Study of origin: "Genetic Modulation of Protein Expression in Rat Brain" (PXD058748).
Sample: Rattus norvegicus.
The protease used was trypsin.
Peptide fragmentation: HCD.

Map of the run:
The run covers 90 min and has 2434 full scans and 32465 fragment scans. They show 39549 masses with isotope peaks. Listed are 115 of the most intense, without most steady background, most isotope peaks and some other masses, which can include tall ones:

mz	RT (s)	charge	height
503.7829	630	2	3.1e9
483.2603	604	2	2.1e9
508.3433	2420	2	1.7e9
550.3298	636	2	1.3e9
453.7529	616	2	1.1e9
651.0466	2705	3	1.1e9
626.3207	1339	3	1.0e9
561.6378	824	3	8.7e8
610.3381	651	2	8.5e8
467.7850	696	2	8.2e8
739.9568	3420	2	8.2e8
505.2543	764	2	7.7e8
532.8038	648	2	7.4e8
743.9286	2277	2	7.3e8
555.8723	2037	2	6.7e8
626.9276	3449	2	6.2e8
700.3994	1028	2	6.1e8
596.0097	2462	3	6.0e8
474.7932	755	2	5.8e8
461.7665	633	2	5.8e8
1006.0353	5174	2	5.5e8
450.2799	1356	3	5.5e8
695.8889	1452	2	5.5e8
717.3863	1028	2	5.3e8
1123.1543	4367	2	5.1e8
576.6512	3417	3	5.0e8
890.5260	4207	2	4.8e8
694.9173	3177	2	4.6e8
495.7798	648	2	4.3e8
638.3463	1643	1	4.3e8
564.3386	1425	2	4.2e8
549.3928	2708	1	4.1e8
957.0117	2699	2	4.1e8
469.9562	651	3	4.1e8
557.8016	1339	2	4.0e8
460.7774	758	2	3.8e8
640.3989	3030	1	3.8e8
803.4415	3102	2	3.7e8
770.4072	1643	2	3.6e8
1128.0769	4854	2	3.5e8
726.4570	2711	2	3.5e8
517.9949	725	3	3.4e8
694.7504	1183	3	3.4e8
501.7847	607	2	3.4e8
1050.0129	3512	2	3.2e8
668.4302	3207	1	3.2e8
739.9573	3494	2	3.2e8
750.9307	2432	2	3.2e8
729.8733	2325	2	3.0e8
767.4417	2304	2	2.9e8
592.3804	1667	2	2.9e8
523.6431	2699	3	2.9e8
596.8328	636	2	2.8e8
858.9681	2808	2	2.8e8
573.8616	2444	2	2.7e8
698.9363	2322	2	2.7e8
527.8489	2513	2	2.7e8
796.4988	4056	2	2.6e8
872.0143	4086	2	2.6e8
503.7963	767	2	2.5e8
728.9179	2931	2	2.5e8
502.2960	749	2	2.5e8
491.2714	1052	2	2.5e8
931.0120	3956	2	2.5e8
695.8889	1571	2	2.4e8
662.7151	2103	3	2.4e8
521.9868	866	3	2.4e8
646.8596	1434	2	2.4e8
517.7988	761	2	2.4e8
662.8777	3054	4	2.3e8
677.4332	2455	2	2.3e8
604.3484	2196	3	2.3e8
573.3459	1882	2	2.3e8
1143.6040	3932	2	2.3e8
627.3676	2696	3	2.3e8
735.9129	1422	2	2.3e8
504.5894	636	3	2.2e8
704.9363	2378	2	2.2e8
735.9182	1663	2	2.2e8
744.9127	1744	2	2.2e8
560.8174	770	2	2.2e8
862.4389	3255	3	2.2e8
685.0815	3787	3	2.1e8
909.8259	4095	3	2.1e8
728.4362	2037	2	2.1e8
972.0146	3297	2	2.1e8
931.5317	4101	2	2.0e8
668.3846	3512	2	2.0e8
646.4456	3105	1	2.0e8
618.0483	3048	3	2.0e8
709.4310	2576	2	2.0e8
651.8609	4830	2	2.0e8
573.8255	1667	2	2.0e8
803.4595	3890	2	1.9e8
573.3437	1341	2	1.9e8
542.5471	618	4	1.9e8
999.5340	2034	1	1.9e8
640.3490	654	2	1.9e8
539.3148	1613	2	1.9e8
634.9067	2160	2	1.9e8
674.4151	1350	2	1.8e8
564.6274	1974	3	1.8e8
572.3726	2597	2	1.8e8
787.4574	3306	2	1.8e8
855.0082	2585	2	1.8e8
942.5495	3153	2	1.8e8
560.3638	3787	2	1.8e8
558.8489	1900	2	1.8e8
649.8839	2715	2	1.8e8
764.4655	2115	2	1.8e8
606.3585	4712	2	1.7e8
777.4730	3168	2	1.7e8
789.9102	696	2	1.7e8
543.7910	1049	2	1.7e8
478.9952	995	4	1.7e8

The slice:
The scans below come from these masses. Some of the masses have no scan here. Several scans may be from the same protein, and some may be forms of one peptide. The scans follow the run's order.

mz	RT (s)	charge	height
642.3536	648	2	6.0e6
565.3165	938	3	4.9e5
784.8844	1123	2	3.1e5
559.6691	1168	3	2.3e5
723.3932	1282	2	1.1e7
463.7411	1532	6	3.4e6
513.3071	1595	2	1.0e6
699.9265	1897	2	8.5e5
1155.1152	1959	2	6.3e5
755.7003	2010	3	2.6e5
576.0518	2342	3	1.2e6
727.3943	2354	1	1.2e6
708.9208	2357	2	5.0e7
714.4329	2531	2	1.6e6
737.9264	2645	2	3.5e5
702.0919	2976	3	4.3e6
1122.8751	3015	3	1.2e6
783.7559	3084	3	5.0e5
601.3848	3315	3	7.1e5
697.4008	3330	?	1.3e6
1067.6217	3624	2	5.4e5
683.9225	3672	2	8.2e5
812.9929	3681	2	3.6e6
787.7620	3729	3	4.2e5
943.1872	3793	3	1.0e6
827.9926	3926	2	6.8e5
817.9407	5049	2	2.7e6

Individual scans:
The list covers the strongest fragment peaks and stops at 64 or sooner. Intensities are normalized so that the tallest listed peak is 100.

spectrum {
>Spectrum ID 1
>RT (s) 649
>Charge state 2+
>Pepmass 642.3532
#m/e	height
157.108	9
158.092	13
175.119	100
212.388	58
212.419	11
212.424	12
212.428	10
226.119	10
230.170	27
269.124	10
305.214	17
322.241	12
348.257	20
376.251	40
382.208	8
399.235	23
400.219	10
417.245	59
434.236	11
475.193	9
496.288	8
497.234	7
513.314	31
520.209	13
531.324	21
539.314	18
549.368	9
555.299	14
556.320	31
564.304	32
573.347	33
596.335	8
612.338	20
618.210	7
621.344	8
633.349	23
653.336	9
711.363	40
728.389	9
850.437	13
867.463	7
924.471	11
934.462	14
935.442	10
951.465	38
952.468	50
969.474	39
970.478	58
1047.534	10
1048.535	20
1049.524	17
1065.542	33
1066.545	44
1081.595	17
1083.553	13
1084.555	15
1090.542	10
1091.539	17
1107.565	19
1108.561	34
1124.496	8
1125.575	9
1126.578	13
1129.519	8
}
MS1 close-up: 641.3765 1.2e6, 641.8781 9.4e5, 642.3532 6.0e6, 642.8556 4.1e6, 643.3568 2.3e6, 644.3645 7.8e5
Putative IDs:
  [TMTpro]-AYGDRIER: favoured
Source protein: Endoplasmin (Hsp90b1, Q66HD0), if the peptide is right
Fragment ions:
157.108 y1-H2O
158.092 y1-NH3
175.119 y1
305.214 tag ion
348.257 a1
376.251 b1
399.235 y3-H2O
400.219 y3-NH3
417.245 y3
434.236 b5^2
539.314 b2
555.299 b7^2
556.320 y4-NH3
573.347 y4
596.335 b3
633.349 precursor-H2O^2
711.363 b4
850.437 b5-NH3
867.463 b5

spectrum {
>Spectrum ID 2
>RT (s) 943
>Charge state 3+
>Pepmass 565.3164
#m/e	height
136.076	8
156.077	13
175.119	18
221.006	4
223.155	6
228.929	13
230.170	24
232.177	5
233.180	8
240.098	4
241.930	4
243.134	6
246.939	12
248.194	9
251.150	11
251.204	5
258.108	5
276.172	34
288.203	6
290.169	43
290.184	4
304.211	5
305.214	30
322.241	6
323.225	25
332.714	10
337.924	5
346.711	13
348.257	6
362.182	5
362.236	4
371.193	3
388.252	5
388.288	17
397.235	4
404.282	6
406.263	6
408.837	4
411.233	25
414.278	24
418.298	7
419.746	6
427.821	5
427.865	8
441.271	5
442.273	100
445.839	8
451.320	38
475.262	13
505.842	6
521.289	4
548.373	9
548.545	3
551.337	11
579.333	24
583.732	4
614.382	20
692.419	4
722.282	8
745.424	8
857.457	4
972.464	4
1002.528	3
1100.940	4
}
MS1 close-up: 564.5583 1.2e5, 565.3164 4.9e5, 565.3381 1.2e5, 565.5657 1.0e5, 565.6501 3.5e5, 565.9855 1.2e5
Putative IDs:
  [TMTpro]-HHLEQMYK[TMTpro]: secure
Source protein: Transmembrane protein 201 (Tmem201, D3ZBW3)
Fragment ions:
136.076 Imm-Y
223.155 int. HL-CO
240.098 int. EQ-H2O
243.134 int. LE
251.150 int. HL
258.108 int. EQ
290.169 b2^2
305.214 tag ion
346.711 b3^2
371.193 int. LEQ
411.233 b4^2
414.278 a1
442.273 b1
451.320 y1
475.262 b5^2
551.337 a2
579.333 b2
614.382 y2
692.419 b3
745.424 y3
1002.528 y5

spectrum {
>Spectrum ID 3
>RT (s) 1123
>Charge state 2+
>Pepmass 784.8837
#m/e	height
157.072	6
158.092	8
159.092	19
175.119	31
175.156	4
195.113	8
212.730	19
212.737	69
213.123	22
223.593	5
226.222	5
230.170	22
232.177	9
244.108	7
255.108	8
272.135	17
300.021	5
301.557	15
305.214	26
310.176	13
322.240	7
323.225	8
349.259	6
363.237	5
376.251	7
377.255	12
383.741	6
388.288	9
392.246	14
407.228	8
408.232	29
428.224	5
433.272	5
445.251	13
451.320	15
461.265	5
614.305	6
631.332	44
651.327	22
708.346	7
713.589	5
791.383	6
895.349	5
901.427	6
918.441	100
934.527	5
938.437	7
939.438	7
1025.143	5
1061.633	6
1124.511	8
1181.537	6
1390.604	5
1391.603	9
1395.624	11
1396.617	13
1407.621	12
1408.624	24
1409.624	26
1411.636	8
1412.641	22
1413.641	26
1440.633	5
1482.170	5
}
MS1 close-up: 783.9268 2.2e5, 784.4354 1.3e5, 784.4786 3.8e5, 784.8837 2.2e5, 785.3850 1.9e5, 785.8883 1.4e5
Putative IDs:
  [TMTpro]-SSGDGTEWGVNR: probable
Source protein: Striatin-3 (Strn3, A0A8I6AGH7)
Fragment ions:
158.092 y1-NH3
159.092 Imm-W
175.119 y1
272.135 y2-NH3
305.214 tag ion
392.246 b1
428.224 y4-NH3
445.251 y4
461.265 b2-H2O
614.305 y5-NH3
631.332 y5
651.327 b4
708.346 b5
791.383 b6-H2O
918.441 y8
938.437 b7
939.438 b7 M+1
1124.511 b8
1181.537 b9

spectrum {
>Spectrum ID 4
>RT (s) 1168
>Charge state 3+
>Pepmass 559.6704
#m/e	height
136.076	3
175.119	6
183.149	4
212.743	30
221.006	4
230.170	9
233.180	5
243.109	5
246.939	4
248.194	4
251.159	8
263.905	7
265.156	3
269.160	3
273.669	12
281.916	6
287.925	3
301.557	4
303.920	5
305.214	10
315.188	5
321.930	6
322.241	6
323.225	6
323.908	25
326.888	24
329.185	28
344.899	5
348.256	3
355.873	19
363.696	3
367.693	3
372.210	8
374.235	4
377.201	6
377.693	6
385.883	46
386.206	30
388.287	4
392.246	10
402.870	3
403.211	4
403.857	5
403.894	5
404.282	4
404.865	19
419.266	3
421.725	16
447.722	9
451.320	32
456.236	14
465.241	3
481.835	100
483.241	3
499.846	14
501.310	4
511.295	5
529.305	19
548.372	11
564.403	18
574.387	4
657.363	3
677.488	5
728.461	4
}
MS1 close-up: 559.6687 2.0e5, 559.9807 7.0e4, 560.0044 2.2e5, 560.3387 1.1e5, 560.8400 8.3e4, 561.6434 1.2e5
Putative IDs:
  [TMTpro]-SHQNASAIIK[TMTpro]: secure
Source protein: InaD-like protein (Patj, F1MAD2)
Fragment ions:
265.156 b2^2
305.214 tag ion
329.185 b3^2
377.201 b4-H2O^2
377.693 b4-NH3^2
386.206 b4^2
392.246 b1
421.725 b5^2
451.320 y1
456.236 b6-H2O^2
465.241 b6^2
501.310 a2
511.295 b2-H2O
529.305 b2
564.403 y2
657.363 b3
677.488 y3

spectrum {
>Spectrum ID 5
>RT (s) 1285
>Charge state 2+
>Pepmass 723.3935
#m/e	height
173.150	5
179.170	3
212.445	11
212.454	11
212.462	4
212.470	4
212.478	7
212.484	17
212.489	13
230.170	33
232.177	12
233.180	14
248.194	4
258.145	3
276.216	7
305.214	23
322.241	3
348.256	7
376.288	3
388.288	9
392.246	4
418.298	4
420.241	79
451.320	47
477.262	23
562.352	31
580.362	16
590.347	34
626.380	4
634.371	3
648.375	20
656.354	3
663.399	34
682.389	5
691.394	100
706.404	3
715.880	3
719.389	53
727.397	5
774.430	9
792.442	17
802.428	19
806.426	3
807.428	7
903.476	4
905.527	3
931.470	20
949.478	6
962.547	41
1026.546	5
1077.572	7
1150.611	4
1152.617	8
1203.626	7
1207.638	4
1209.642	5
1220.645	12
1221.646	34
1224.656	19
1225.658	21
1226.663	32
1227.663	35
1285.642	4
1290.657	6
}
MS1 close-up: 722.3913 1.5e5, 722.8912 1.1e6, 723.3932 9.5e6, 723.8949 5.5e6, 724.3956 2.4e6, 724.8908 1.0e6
Putative IDs:
  [TMTpro]-DGLEM[Oxidation]EK[TMTpro]: secure
Source protein: Translationally-controlled tumor protein (Tpt1, P63029)
Fragment ions:
305.214 tag ion
392.246 a1
420.241 b1
451.320 y1
477.262 b2
562.352 a3
580.362 y2
590.347 b3
663.399 y3-CH4SO
691.394 a4
719.389 b4
727.397 y3
792.442 y4-CH4SO
802.428 b5-CH4SO
905.527 y5-CH4SO
931.470 b6-CH4SO
962.547 y6-CH4SO
1026.546 y6

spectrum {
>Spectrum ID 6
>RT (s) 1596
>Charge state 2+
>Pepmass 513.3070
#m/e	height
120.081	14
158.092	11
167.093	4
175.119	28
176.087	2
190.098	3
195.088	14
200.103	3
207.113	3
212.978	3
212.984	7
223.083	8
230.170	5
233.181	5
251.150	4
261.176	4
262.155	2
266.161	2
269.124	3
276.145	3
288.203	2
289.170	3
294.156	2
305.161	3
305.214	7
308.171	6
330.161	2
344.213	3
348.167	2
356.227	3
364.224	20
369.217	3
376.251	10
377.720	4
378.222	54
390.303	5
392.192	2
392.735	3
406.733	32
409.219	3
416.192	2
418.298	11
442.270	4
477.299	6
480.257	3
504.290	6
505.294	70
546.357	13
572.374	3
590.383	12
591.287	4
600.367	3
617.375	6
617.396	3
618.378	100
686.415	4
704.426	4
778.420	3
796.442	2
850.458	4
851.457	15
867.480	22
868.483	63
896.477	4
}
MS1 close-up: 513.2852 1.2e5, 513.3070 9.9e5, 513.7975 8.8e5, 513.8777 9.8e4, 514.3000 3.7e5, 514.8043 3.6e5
Putative IDs:
  [TMTpro]-AGLASFR: favoured
Source protein: Hypothetical LOC287353 (Predicted) (RGD1305774_predicted, A6HEX2), if the peptide is right
Fragment ions:
120.081 Imm-F
158.092 y1-NH3
175.119 y1
305.161 y2-NH3
305.214 tag ion
376.251 b1
392.192 y3-NH3
409.219 y3
480.257 y4
546.357 b3
617.396 b4
686.415 b5-H2O
704.426 b5

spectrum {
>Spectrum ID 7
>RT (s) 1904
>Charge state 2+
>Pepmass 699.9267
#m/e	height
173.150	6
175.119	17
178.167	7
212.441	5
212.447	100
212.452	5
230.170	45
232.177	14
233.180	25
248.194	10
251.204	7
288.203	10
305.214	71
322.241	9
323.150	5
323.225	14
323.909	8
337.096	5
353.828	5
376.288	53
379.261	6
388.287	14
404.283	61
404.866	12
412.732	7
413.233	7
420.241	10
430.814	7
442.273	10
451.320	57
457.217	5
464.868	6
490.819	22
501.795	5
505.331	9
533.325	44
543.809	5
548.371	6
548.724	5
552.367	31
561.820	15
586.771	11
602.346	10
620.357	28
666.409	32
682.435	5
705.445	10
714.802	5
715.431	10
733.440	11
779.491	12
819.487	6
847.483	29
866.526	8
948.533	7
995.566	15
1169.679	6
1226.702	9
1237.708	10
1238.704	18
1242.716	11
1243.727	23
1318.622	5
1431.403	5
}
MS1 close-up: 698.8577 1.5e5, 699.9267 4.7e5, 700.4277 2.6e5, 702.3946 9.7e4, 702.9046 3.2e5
Putative IDs:
  [TMTpro]-VESLNTK[TMTpro]: secure
Source protein: A-kinase anchoring protein 9 (Akap9, A0A0G2K548)
Fragment ions:
305.214 tag ion
376.288 a1
404.283 b1
451.320 y1
505.331 a2
533.325 b2
552.367 y2
602.346 b3-H2O
620.357 b3
666.409 y3
705.445 a4
715.431 b4-H2O
733.440 b4
779.491 y4
819.487 a5
847.483 b5
866.526 y5
948.533 b6
995.566 y6

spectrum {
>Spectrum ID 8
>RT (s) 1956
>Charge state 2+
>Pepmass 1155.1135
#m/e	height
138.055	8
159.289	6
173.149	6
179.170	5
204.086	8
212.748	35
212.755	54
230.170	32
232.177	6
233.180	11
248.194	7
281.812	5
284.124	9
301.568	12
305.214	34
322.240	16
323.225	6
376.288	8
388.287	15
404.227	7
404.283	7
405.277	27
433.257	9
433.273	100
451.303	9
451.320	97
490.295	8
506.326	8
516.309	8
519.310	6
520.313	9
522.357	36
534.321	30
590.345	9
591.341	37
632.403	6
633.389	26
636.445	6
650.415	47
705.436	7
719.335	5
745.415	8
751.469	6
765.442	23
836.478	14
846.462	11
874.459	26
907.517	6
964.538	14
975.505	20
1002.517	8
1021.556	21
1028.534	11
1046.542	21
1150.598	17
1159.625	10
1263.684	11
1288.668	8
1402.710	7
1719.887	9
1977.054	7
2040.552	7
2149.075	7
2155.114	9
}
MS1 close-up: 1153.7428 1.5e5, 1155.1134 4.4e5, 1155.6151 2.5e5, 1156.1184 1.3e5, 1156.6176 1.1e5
Putative IDs:
  [TMTpro]-QTGPGETALEGGAADQAK[TMTpro]: secure
Source protein: RCG62287 (Cys1, A6HAY0)
Fragment ions:
284.124 int. PGE
305.214 tag ion
405.277 a1
433.273 b1
451.320 y1
506.326 a2
516.309 b2-H2O
522.357 y2
534.321 b2
591.341 b3
632.403 y3-H2O
633.389 y3-NH3
650.415 y3
745.415 b5
765.442 y4
836.478 y5
846.462 a6
874.459 b6
907.517 y6
964.538 y7
975.505 b7
1021.556 y8
1028.534 b8-H2O
1046.542 b8
1150.598 y9
1159.625 b9
1263.684 y10
1288.668 b10
1402.710 b12

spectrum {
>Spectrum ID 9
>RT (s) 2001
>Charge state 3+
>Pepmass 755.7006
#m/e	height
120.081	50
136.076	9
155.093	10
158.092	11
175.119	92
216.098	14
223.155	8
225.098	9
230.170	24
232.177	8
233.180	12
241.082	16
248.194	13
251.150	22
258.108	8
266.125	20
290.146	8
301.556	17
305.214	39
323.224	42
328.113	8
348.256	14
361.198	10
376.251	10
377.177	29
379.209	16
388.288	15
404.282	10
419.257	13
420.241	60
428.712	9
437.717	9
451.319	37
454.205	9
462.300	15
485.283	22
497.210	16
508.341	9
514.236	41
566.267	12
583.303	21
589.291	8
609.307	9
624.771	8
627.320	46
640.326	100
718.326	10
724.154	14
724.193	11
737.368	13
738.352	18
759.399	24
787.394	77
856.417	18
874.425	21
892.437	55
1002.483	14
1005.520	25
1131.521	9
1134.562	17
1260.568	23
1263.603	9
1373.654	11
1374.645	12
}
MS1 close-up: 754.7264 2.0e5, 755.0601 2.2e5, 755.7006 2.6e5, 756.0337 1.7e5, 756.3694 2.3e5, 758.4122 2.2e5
Putative IDs:
  [TMTpro]-DYGFSQEEIHQLHSDR: secure
Source protein: Alpha-methylacyl-CoA racemase (Amacr, P70473)
Fragment ions:
120.081 Imm-F
136.076 Imm-Y
158.092 y1-NH3
175.119 y1
216.098 int. SQ
223.155 int. IH-CO
225.098 int. HS
251.150 int. IH
258.108 int. QE
266.125 int. HQ
290.146 y2
305.214 tag ion
377.177 y3
379.209 int. IHQ
420.241 b1
437.717 y7-H2O^2
497.210 y4-NH3
514.236 y4
583.303 b2
609.307 y5-H2O
627.320 y5
640.326 b3
737.368 y6-H2O
738.352 y6-NH3
759.399 a4
787.394 b4
856.417 b5-H2O
874.425 b5
892.437 y7
1002.483 b6
1005.520 y8
1131.521 b7
1134.562 y9
1260.568 b8
1263.603 y10
1373.654 b9
1374.645 y11-NH3

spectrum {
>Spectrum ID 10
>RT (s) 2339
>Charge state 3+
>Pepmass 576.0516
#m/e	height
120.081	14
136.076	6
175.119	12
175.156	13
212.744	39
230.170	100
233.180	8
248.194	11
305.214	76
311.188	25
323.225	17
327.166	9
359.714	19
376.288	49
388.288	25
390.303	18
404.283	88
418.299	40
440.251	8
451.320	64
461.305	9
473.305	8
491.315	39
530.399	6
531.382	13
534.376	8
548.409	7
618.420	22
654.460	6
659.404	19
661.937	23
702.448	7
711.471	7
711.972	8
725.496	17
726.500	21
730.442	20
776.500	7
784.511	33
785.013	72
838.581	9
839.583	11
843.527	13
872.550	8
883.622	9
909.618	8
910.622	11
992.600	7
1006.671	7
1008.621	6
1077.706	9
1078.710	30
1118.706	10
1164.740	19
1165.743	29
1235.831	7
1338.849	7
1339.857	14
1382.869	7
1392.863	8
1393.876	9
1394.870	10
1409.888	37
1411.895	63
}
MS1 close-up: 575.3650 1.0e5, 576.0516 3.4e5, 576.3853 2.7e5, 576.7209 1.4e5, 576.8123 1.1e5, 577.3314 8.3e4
Putative IDs:
  [TMTpro]-VSPAALK[TMTpro]K[TMTpro]: favoured
  [TMTpro]-VSPAAIK[TMTpro]K[TMTpro]: outside chance
Leucine and isoleucine cannot be told apart here.
Source protein: Pyrroline-5-carboxylate reductase 2 (Pycr2, Q6AY23)
Fragment ions under the best match:
305.214 tag ion
327.166 int. SPAA
376.288 a1
404.283 b1
451.320 y1
473.305 b2-H2O
491.315 b2
534.376 y4^2
618.420 y6^2
659.404 b4
661.937 y7^2
702.448 a5
730.442 b5
843.527 b6
883.622 y2
1235.831 y6

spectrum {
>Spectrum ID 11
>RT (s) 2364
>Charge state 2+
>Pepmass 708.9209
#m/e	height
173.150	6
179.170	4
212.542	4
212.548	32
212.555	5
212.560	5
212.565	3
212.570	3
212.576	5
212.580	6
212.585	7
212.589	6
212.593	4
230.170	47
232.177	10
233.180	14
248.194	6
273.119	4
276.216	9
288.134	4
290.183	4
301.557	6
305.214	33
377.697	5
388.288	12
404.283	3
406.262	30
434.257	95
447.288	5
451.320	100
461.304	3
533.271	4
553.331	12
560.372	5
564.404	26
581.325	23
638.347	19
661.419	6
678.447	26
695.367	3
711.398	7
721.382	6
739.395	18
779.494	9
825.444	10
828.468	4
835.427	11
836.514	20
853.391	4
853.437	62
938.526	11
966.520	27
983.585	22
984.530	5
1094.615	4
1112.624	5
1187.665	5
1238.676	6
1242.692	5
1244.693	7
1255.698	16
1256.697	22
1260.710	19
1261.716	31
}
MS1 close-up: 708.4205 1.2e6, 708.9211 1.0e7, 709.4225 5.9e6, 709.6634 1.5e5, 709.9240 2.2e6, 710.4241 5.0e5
Putative IDs:
  [TMTpro]-EFGTNIK[TMTpro]: secure
Source protein: Endoplasmin (Hsp90b1, Q66HD0)
Fragment ions:
273.119 int. GTN
305.214 tag ion
406.262 a1
434.257 b1
451.320 y1
553.331 a2
564.404 y2
581.325 b2
638.347 b3
661.419 y3-NH3
678.447 y3
711.398 a4
721.382 b4-H2O
739.395 b4
779.494 y4
825.444 a5
835.427 b5-H2O
836.514 y5
853.437 b5
938.526 a6
966.520 b6
983.585 y6

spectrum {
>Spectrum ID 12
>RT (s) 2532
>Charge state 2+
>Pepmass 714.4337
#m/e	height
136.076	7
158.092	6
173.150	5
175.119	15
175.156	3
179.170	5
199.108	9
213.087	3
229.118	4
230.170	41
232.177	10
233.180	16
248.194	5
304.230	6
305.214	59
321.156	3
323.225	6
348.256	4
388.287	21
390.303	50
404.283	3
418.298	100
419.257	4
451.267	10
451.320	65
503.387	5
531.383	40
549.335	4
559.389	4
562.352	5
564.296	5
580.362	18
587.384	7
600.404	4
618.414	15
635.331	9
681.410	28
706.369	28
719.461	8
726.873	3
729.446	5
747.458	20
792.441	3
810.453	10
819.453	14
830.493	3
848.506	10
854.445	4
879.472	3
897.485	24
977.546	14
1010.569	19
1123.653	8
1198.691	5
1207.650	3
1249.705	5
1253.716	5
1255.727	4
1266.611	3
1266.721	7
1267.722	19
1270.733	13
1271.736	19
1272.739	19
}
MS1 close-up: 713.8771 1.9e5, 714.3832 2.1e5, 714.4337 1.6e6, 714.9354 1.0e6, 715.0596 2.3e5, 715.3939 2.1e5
Putative IDs:
  [TMTpro]-LLSETEK[TMTpro]: secure
Source protein: A-kinase anchoring protein 9 (Akap9, A0A0G2K548)
Fragment ions:
305.214 tag ion
390.303 a1
418.298 b1
451.320 y1
503.387 a2
531.383 b2
562.352 y2-H2O
580.362 y2
600.404 b3-H2O
618.414 b3
681.410 y3
719.461 a4
729.446 b4-H2O
747.458 b4
792.441 y4-H2O
810.453 y4
830.493 b5-H2O
848.506 b5
879.472 y5-H2O
897.485 y5
977.546 b6
1010.569 y6

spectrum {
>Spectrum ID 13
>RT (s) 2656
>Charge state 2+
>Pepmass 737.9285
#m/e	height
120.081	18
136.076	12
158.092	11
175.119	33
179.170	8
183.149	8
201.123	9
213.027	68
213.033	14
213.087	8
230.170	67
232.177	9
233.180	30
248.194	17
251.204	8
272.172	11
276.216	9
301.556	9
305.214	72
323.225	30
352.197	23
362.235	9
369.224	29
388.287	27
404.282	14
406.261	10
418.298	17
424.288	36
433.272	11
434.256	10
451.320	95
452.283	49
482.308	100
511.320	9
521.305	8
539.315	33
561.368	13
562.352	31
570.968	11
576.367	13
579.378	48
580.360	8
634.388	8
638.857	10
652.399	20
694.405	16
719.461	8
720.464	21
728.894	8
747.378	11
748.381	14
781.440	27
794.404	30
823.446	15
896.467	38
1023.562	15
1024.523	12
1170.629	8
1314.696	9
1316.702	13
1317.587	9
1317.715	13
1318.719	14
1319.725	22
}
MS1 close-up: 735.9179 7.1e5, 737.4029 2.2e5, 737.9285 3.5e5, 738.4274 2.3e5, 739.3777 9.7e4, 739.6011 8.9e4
Putative IDs:
  [TMTpro]-FSLEDQK[TMTpro]: probable
Source protein: A-kinase anchoring protein 9 (Akap9, A0A0G2K548)
Fragment ions:
120.081 Imm-F
305.214 tag ion
424.288 a1
451.320 y1
452.283 b1
511.320 a2
521.305 b2-H2O
539.315 b2
561.368 y2-H2O
562.352 y2-NH3
579.378 y2
634.388 b3-H2O
652.399 b3
694.405 y3
781.440 b4
823.446 y4
896.467 b5
1023.562 y6
1024.523 b6

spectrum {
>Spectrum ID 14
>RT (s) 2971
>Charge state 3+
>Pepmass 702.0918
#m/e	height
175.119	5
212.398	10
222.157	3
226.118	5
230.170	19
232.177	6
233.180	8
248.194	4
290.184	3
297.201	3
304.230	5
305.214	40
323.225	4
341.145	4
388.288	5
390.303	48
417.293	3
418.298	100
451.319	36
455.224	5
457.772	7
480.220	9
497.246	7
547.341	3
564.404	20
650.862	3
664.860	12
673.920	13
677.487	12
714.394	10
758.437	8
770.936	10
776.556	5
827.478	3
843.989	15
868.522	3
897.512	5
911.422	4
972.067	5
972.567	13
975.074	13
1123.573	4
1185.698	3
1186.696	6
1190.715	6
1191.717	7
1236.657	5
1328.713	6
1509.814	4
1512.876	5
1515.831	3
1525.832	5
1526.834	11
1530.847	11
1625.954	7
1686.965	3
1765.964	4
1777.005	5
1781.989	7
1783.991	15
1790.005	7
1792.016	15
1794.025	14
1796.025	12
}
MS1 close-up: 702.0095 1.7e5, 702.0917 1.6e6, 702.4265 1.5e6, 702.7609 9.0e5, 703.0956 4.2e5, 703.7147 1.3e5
Putative IDs:
  [TMTpro]-IPQDRPTSEVLLK[TMTpro]: secure
Source protein: Serine/threonine-protein kinase TAO2 (Taok2, Q9JLS3)
Fragment ions:
226.118 int. PQ
305.214 tag ion
341.145 int. PQD
390.303 a1
418.298 b1
451.319 y1
457.772 b5^2
497.246 int. PQDR
547.341 y7^2
564.404 y2
664.860 b9^2
673.920 y9^2
677.487 y3
714.394 b10^2
758.437 b4
770.936 b11^2
776.556 y4
827.478 b12^2
843.989 y12^2
897.512 b5-NH3
1328.713 b9
1686.965 y12

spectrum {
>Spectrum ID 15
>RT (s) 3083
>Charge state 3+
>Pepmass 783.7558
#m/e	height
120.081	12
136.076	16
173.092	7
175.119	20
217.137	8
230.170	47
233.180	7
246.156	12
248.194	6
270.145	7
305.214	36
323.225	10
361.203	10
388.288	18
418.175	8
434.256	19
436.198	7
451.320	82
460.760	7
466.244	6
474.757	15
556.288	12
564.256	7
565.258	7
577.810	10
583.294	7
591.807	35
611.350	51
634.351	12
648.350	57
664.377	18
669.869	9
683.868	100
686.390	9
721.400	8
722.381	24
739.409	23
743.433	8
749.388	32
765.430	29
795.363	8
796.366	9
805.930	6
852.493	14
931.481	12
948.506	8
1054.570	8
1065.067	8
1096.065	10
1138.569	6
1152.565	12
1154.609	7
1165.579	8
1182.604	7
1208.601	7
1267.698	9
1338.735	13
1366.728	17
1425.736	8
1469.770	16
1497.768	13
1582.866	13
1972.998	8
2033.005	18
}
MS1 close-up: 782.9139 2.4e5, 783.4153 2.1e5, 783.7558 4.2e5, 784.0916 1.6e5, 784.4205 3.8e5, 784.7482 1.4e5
Putative IDs:
  [TMTpro]-ETRQEYALAMIQC[Carbamidomethyl]K[TMTpro]: secure
Source protein: V-type proton ATPase subunit H (Atp6v1h, A0A8I6ACJ2)
Fragment ions:
136.076 Imm-Y
305.214 tag ion
434.256 b1
451.320 y1
466.244 b5-NH3^2
474.757 b5^2
556.288 b6^2
583.294 b7-NH3^2
591.807 b7^2
611.350 y2
648.350 b8^2
683.868 b9^2
721.400 y3-H2O
722.381 y3-NH3
739.409 y3
749.388 b10^2
805.930 b11^2
852.493 y4
931.481 b5-NH3
948.506 b5
1054.570 y6
1154.609 a7
1165.579 b7-NH3
1182.604 b7
1338.735 a9
1366.728 b9
1469.770 a10
1497.768 b10

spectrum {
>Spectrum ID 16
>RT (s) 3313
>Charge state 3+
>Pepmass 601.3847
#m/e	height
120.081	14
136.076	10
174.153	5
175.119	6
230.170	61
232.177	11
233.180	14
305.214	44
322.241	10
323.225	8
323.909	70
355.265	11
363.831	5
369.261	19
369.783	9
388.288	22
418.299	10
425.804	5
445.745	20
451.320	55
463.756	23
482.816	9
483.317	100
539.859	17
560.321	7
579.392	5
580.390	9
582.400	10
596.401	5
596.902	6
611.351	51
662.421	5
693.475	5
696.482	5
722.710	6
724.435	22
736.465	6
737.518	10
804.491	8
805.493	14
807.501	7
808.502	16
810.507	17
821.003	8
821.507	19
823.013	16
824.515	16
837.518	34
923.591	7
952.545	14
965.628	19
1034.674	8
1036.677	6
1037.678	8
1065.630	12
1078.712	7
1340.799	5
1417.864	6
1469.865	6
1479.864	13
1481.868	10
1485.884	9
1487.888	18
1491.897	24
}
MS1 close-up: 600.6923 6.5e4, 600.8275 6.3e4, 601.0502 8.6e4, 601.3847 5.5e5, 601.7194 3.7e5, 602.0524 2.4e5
Putative IDs:
  [TMTpro]-K[TMTpro]LDLLC[Carbamidomethyl]K[TMTpro]: secure
Source protein: WD repeat-containing protein 41 (Wdr41, B2RYI7)
Fragment ions:
305.214 tag ion
369.261 b1^2
425.804 b2^2
451.320 y1
483.317 b3^2
539.859 b4^2
596.401 b5^2
596.902 b5^2 M+1
611.351 y2
724.435 y3
737.518 b1
837.518 y4
952.545 y5
965.628 b3
1065.630 y6
1078.712 b4

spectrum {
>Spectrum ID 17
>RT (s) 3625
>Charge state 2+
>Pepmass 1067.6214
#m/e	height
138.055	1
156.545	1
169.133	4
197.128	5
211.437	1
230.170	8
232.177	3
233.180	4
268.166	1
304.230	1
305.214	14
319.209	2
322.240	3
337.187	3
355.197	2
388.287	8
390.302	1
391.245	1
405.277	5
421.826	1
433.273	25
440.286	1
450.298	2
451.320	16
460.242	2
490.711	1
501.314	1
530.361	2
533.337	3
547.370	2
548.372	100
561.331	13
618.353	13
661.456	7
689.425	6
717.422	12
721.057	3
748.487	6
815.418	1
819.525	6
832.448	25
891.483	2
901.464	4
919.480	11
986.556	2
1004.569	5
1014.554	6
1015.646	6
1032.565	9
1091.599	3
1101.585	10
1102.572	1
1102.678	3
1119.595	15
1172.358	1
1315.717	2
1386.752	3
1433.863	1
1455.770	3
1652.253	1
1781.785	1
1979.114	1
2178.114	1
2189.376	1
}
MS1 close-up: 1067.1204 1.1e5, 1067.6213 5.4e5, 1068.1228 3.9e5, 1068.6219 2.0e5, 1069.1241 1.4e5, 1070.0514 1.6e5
Putative IDs:
  [TMTpro]-QQGVDSLSPVASLPK[TMTpro]: secure
Source protein: Zinc finger MYM-type containing 2 (Zmym2, A0ABK0L8Q0)
Fragment ions:
169.133 int. PV-CO
197.128 int. PV
268.166 int. PVA
305.214 tag ion
355.197 int. SPVA
405.277 a1
433.273 b1
451.320 y1
530.361 y2-H2O
533.337 a2
548.372 y2
561.331 b2
618.353 b3
661.456 y3
689.425 a4
717.422 b4
748.487 y4
815.418 b5-NH3
819.525 y5
832.448 b5
891.483 a6
901.464 b6-H2O
919.480 b6
1004.569 a7
1014.554 b7-H2O
1015.646 y7
1032.565 b7
1091.599 a8
1101.585 b8-H2O
1102.572 b8-NH3
1102.678 y8
1119.595 b8
1315.717 b10
1386.752 b11
1455.770 b12-H2O

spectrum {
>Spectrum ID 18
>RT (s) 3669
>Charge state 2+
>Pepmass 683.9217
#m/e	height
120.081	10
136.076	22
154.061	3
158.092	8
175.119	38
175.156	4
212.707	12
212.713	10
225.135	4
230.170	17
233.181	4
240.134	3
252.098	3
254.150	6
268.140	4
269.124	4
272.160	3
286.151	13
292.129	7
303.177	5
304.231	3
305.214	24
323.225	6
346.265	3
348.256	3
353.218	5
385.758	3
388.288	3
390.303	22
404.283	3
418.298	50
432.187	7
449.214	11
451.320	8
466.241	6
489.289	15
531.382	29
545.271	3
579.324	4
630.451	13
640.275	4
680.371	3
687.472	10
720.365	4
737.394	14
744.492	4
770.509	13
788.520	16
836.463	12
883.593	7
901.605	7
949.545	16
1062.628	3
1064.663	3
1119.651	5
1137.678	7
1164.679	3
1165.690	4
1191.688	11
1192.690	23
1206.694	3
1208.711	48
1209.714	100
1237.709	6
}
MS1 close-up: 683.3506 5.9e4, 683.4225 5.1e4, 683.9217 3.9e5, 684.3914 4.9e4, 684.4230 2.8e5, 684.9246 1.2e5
Putative IDs:
  [TMTpro]-LLVGTLYQR: secure
Source protein: Serum paraoxonase/arylesterase 2 (Pon2, Q6AXM8)
Fragment ions:
136.076 Imm-Y
158.092 y1-NH3
175.119 y1
254.150 int. GTL-H2O
272.160 int. GTL
286.151 y2-NH3
292.129 int. YQ
303.177 y2
305.214 tag ion
390.303 a1
418.298 b1
449.214 y3-NH3
466.241 y3
531.382 b2
579.324 y4
630.451 b3
680.371 y5
687.472 b4
720.365 y6-NH3
737.394 y6
770.509 b5-H2O
788.520 b5
836.463 y7
883.593 b6-H2O
901.605 b6
949.545 y8
1064.663 b7

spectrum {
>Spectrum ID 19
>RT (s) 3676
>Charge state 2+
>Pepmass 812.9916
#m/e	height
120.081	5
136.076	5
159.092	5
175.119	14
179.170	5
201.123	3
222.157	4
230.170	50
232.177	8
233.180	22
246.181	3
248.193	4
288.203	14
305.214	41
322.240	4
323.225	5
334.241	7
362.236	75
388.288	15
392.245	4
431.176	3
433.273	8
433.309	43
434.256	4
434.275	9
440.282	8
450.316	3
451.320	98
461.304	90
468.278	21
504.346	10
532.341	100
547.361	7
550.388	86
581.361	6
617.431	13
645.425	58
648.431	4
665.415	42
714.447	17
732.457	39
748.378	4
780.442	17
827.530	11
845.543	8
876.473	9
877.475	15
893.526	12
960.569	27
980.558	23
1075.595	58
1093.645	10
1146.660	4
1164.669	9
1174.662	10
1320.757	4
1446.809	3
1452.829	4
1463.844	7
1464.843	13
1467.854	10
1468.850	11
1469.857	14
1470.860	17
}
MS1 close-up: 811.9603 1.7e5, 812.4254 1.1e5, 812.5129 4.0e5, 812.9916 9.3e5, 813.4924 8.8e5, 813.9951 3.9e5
Putative IDs:
  [TMTpro]-GVALSLDDVK[TMTpro]: secure
Source protein: Acid-sensing ion channel 1 (Asic1, P55926)
Fragment ions:
201.123 int. LS
305.214 tag ion
334.241 a1
362.236 b1
431.176 int. SLDD
433.309 a2
451.320 y1
461.304 b2
504.346 a3
532.341 b3
550.388 y2
617.431 a4
645.425 b4
665.415 y3
714.447 b5-H2O
732.457 b5
780.442 y4
827.530 b6-H2O
845.543 b6
893.526 y5
960.569 b7
980.558 y6
1075.595 b8
1093.645 y7
1146.660 y8-H2O
1164.669 y8
1174.662 b9

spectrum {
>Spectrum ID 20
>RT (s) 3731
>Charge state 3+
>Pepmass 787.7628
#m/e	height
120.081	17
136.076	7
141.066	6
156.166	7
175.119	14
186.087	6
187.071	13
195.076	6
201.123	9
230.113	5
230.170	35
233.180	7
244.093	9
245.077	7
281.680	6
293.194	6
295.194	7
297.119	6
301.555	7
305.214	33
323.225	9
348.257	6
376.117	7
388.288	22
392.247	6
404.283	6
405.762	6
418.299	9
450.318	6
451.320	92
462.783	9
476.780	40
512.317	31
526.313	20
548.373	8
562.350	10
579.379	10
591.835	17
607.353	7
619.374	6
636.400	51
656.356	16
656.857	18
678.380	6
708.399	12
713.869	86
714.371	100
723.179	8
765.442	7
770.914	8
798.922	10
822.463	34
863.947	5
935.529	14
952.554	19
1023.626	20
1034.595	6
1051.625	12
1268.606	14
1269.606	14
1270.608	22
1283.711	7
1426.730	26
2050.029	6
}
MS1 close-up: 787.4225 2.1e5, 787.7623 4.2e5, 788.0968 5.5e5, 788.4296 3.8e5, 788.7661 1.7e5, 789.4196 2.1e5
Putative IDs:
  [TMTpro]-RYTLNVMEDLGEGQK[TMTpro]: secure
Source protein: Plastin-3 (Pls3, Q63598)
Fragment ions:
136.076 Imm-Y
186.087 int. GQ
187.071 int. GE
244.093 int. GEG
245.077 int. ED
281.680 y2-NH3^2
305.214 tag ion
376.117 int. MED
451.320 y1
476.780 b5^2
526.313 b6^2
562.350 y2-NH3
579.379 y2
591.835 b7^2
607.353 b2-NH3
619.374 y3-NH3
636.400 y3
656.356 b8^2
656.857 b8^2 M+1
708.399 b3-NH3
713.869 b9^2
714.371 b9^2 M+1
765.442 y4
798.922 b11^2
822.463 y5
935.529 b5-NH3
952.554 b5
1023.626 a6
1034.595 b6-NH3
1051.625 b6
1426.730 b9

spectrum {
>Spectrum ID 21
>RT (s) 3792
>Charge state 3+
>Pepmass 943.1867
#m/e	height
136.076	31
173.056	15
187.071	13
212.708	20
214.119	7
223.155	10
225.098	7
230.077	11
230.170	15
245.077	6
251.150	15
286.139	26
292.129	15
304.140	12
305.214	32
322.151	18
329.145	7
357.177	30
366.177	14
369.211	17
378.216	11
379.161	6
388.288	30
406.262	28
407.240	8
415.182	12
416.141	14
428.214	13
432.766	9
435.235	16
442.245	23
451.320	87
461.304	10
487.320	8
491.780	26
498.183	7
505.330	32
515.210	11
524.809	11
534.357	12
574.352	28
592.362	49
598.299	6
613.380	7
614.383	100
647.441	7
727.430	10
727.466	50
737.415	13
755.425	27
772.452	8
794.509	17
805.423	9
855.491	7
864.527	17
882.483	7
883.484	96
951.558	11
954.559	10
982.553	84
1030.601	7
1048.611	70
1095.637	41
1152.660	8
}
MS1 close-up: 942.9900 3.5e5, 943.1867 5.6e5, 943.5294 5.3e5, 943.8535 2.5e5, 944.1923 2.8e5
Putative IDs:
  [TMTpro]-TVSYQVIGEDNVAVPSHLYK[TMTpro]: secure
Source protein: Exo/endonuclease G (Exog, A0ABK0LY75)
Fragment ions:
136.076 Imm-Y
187.071 int. GE
214.119 int. NV
223.155 int. HL-CO
225.098 int. SH
230.077 int. DN
245.077 int. ED
251.150 int. HL
292.129 int. YQ
304.140 int. PSH-H2O
305.214 tag ion
322.151 int. PSH
329.145 int. DNV
379.161 int. SYQ
406.262 b1
415.182 int. IGED
416.141 int. GEDN
432.766 y4^2
435.235 int. PSHL
451.320 y1
487.320 b2-H2O
505.330 b2
524.809 y6^2
592.362 b3
598.299 int. PSHLY
614.383 y2
727.430 a4
727.466 y3
737.415 b4-H2O
755.425 b4
855.491 a5
864.527 y4
883.484 b5
951.558 y5
954.559 a6
982.553 b6
1030.601 y6-H2O
1048.611 y6
1095.637 b7
1152.660 b8

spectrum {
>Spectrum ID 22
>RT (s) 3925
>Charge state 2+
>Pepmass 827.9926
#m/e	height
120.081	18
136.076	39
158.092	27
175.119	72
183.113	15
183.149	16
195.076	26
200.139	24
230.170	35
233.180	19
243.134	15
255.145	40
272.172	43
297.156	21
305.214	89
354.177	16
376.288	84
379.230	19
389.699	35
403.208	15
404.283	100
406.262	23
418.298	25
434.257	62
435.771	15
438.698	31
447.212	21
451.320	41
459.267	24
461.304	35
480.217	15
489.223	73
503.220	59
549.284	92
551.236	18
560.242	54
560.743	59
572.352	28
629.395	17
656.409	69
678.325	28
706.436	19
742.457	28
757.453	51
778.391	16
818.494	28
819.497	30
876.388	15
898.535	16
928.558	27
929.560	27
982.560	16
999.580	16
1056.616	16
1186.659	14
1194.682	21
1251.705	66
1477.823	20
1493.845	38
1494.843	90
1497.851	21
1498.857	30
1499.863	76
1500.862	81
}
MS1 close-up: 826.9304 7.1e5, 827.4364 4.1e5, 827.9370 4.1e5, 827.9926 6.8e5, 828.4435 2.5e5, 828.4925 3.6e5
Putative IDs:
  [TMTpro]-VGPAQIEALTVPR: secure
Source protein: Tenascin XB (Tnxb, A0A8I6AJ44)
Fragment ions:
158.092 y1-NH3
175.119 y1
255.145 y2-NH3
272.172 y2
297.156 int. PAQ
305.214 tag ion
354.177 int. GPAQ
376.288 a1
404.283 b1
461.304 b2
629.395 b4
656.409 y6
757.453 b5
898.535 y8
982.560 b7-NH3
999.580 b7
1194.682 y11
1251.705 y12

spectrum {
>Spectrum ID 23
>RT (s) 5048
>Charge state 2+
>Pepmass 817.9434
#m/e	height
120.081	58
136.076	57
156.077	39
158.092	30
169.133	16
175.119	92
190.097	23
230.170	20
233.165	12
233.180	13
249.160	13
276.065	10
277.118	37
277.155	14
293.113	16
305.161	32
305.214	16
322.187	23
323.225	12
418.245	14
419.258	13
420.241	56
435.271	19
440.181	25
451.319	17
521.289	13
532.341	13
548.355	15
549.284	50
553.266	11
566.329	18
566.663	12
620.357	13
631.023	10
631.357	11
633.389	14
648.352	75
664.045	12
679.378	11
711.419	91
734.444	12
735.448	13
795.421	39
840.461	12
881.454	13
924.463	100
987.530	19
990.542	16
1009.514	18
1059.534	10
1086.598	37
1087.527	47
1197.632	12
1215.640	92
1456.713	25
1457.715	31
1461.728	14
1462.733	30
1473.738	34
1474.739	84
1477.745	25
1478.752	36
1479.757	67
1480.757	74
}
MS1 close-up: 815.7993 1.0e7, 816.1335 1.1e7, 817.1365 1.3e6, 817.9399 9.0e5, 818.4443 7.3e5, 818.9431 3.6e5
Putative IDs:
  [TMTpro]-DEVFEYIIFR: secure
Source protein: LSM14A mRNA processing body assembly factor (Lsm14a, A0A0G2JUK2)
Fragment ions:
120.081 Imm-F
136.076 Imm-Y
158.092 y1-NH3
175.119 y1
249.160 int. YI-CO
277.118 int. FE
277.155 int. YI
293.113 int. EY
305.161 y2-NH3
305.214 tag ion
322.187 y2
418.245 y3-NH3
420.241 b1
435.271 y3
440.181 int. FEY
521.289 a2
548.355 y4
549.284 b2
553.266 int. FEYI
620.357 a3
648.352 b3
711.419 y5
795.421 b4
840.461 y6
924.463 b5
987.530 y7
1059.534 a6
1086.598 y8
1087.527 b6
1197.632 y9-H2O
1215.640 y9

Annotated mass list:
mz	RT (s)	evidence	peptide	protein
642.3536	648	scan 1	[TMTpro]-AYGDRIER (uncertain)	Hsp90b1, if the peptide is right
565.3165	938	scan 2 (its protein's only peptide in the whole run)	[TMTpro]-HHLEQMYK[TMTpro]	Tmem201 (rests on one peptide)
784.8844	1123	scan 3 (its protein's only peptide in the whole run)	[TMTpro]-SSGDGTEWGVNR	Strn3 (rests on one peptide)
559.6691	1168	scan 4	[TMTpro]-SHQNASAIIK[TMTpro]	Patj
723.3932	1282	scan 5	[TMTpro]-DGLEM[Oxidation]EK[TMTpro]	Tpt1
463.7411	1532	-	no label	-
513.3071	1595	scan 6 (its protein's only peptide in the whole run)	[TMTpro]-AGLASFR (uncertain)	Hypothetical LOC287353 (Predicted) (A6HEX2), if the peptide is right (rests on one peptide)
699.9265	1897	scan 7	[TMTpro]-VESLNTK[TMTpro]	Akap9
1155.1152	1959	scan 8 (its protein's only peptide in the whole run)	[TMTpro]-QTGPGETALEGGAADQAK[TMTpro]	Cys1 (rests on one peptide)
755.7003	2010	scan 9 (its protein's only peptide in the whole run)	[TMTpro]-DYGFSQEEIHQLHSDR	Amacr (rests on one peptide)
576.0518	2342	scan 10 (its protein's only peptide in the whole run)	[TMTpro]-VSPAALK[TMTpro]K[TMTpro] (I or L uncertain)	Pycr2 (rests on one peptide)
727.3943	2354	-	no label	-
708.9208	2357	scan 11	[TMTpro]-EFGTNIK[TMTpro]	Hsp90b1
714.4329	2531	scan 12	[TMTpro]-LLSETEK[TMTpro]	Akap9
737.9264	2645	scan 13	[TMTpro]-FSLEDQK[TMTpro]	Akap9
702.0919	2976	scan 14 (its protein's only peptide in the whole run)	[TMTpro]-IPQDRPTSEVLLK[TMTpro]	Taok2 (rests on one peptide)
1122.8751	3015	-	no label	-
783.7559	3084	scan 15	[TMTpro]-ETRQEYALAMIQC[Carbamidomethyl]K[TMTpro]	Atp6v1h
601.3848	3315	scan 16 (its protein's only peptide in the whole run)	[TMTpro]-K[TMTpro]LDLLC[Carbamidomethyl]K[TMTpro]	Wdr41 (rests on one peptide)
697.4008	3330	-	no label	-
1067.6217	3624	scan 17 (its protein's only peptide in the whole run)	[TMTpro]-QQGVDSLSPVASLPK[TMTpro]	Zmym2 (rests on one peptide)
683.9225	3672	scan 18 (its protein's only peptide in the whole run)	[TMTpro]-LLVGTLYQR	Pon2 (rests on one peptide)
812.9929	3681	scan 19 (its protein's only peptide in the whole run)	[TMTpro]-GVALSLDDVK[TMTpro]	Asic1 (rests on one peptide)
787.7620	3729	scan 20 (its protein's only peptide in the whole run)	[TMTpro]-RYTLNVMEDLGEGQK[TMTpro]	Pls3 (rests on one peptide)
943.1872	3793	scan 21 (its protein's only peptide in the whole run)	[TMTpro]-TVSYQVIGEDNVAVPSHLYK[TMTpro]	Exog (rests on one peptide)
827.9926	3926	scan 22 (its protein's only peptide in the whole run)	[TMTpro]-VGPAQIEALTVPR	Tnxb (rests on one peptide)
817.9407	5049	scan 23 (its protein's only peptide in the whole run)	[TMTpro]-DEVFEYIIFR	Lsm14a (rests on one peptide)

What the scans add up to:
- Scans 7, 12 and 13: 3 peptides of A-kinase anchoring protein 9 (Akap9, A0A0G2K548). These scans cover residues 296-302, 3190-3196 and 3305-3311 of its 3847 residues.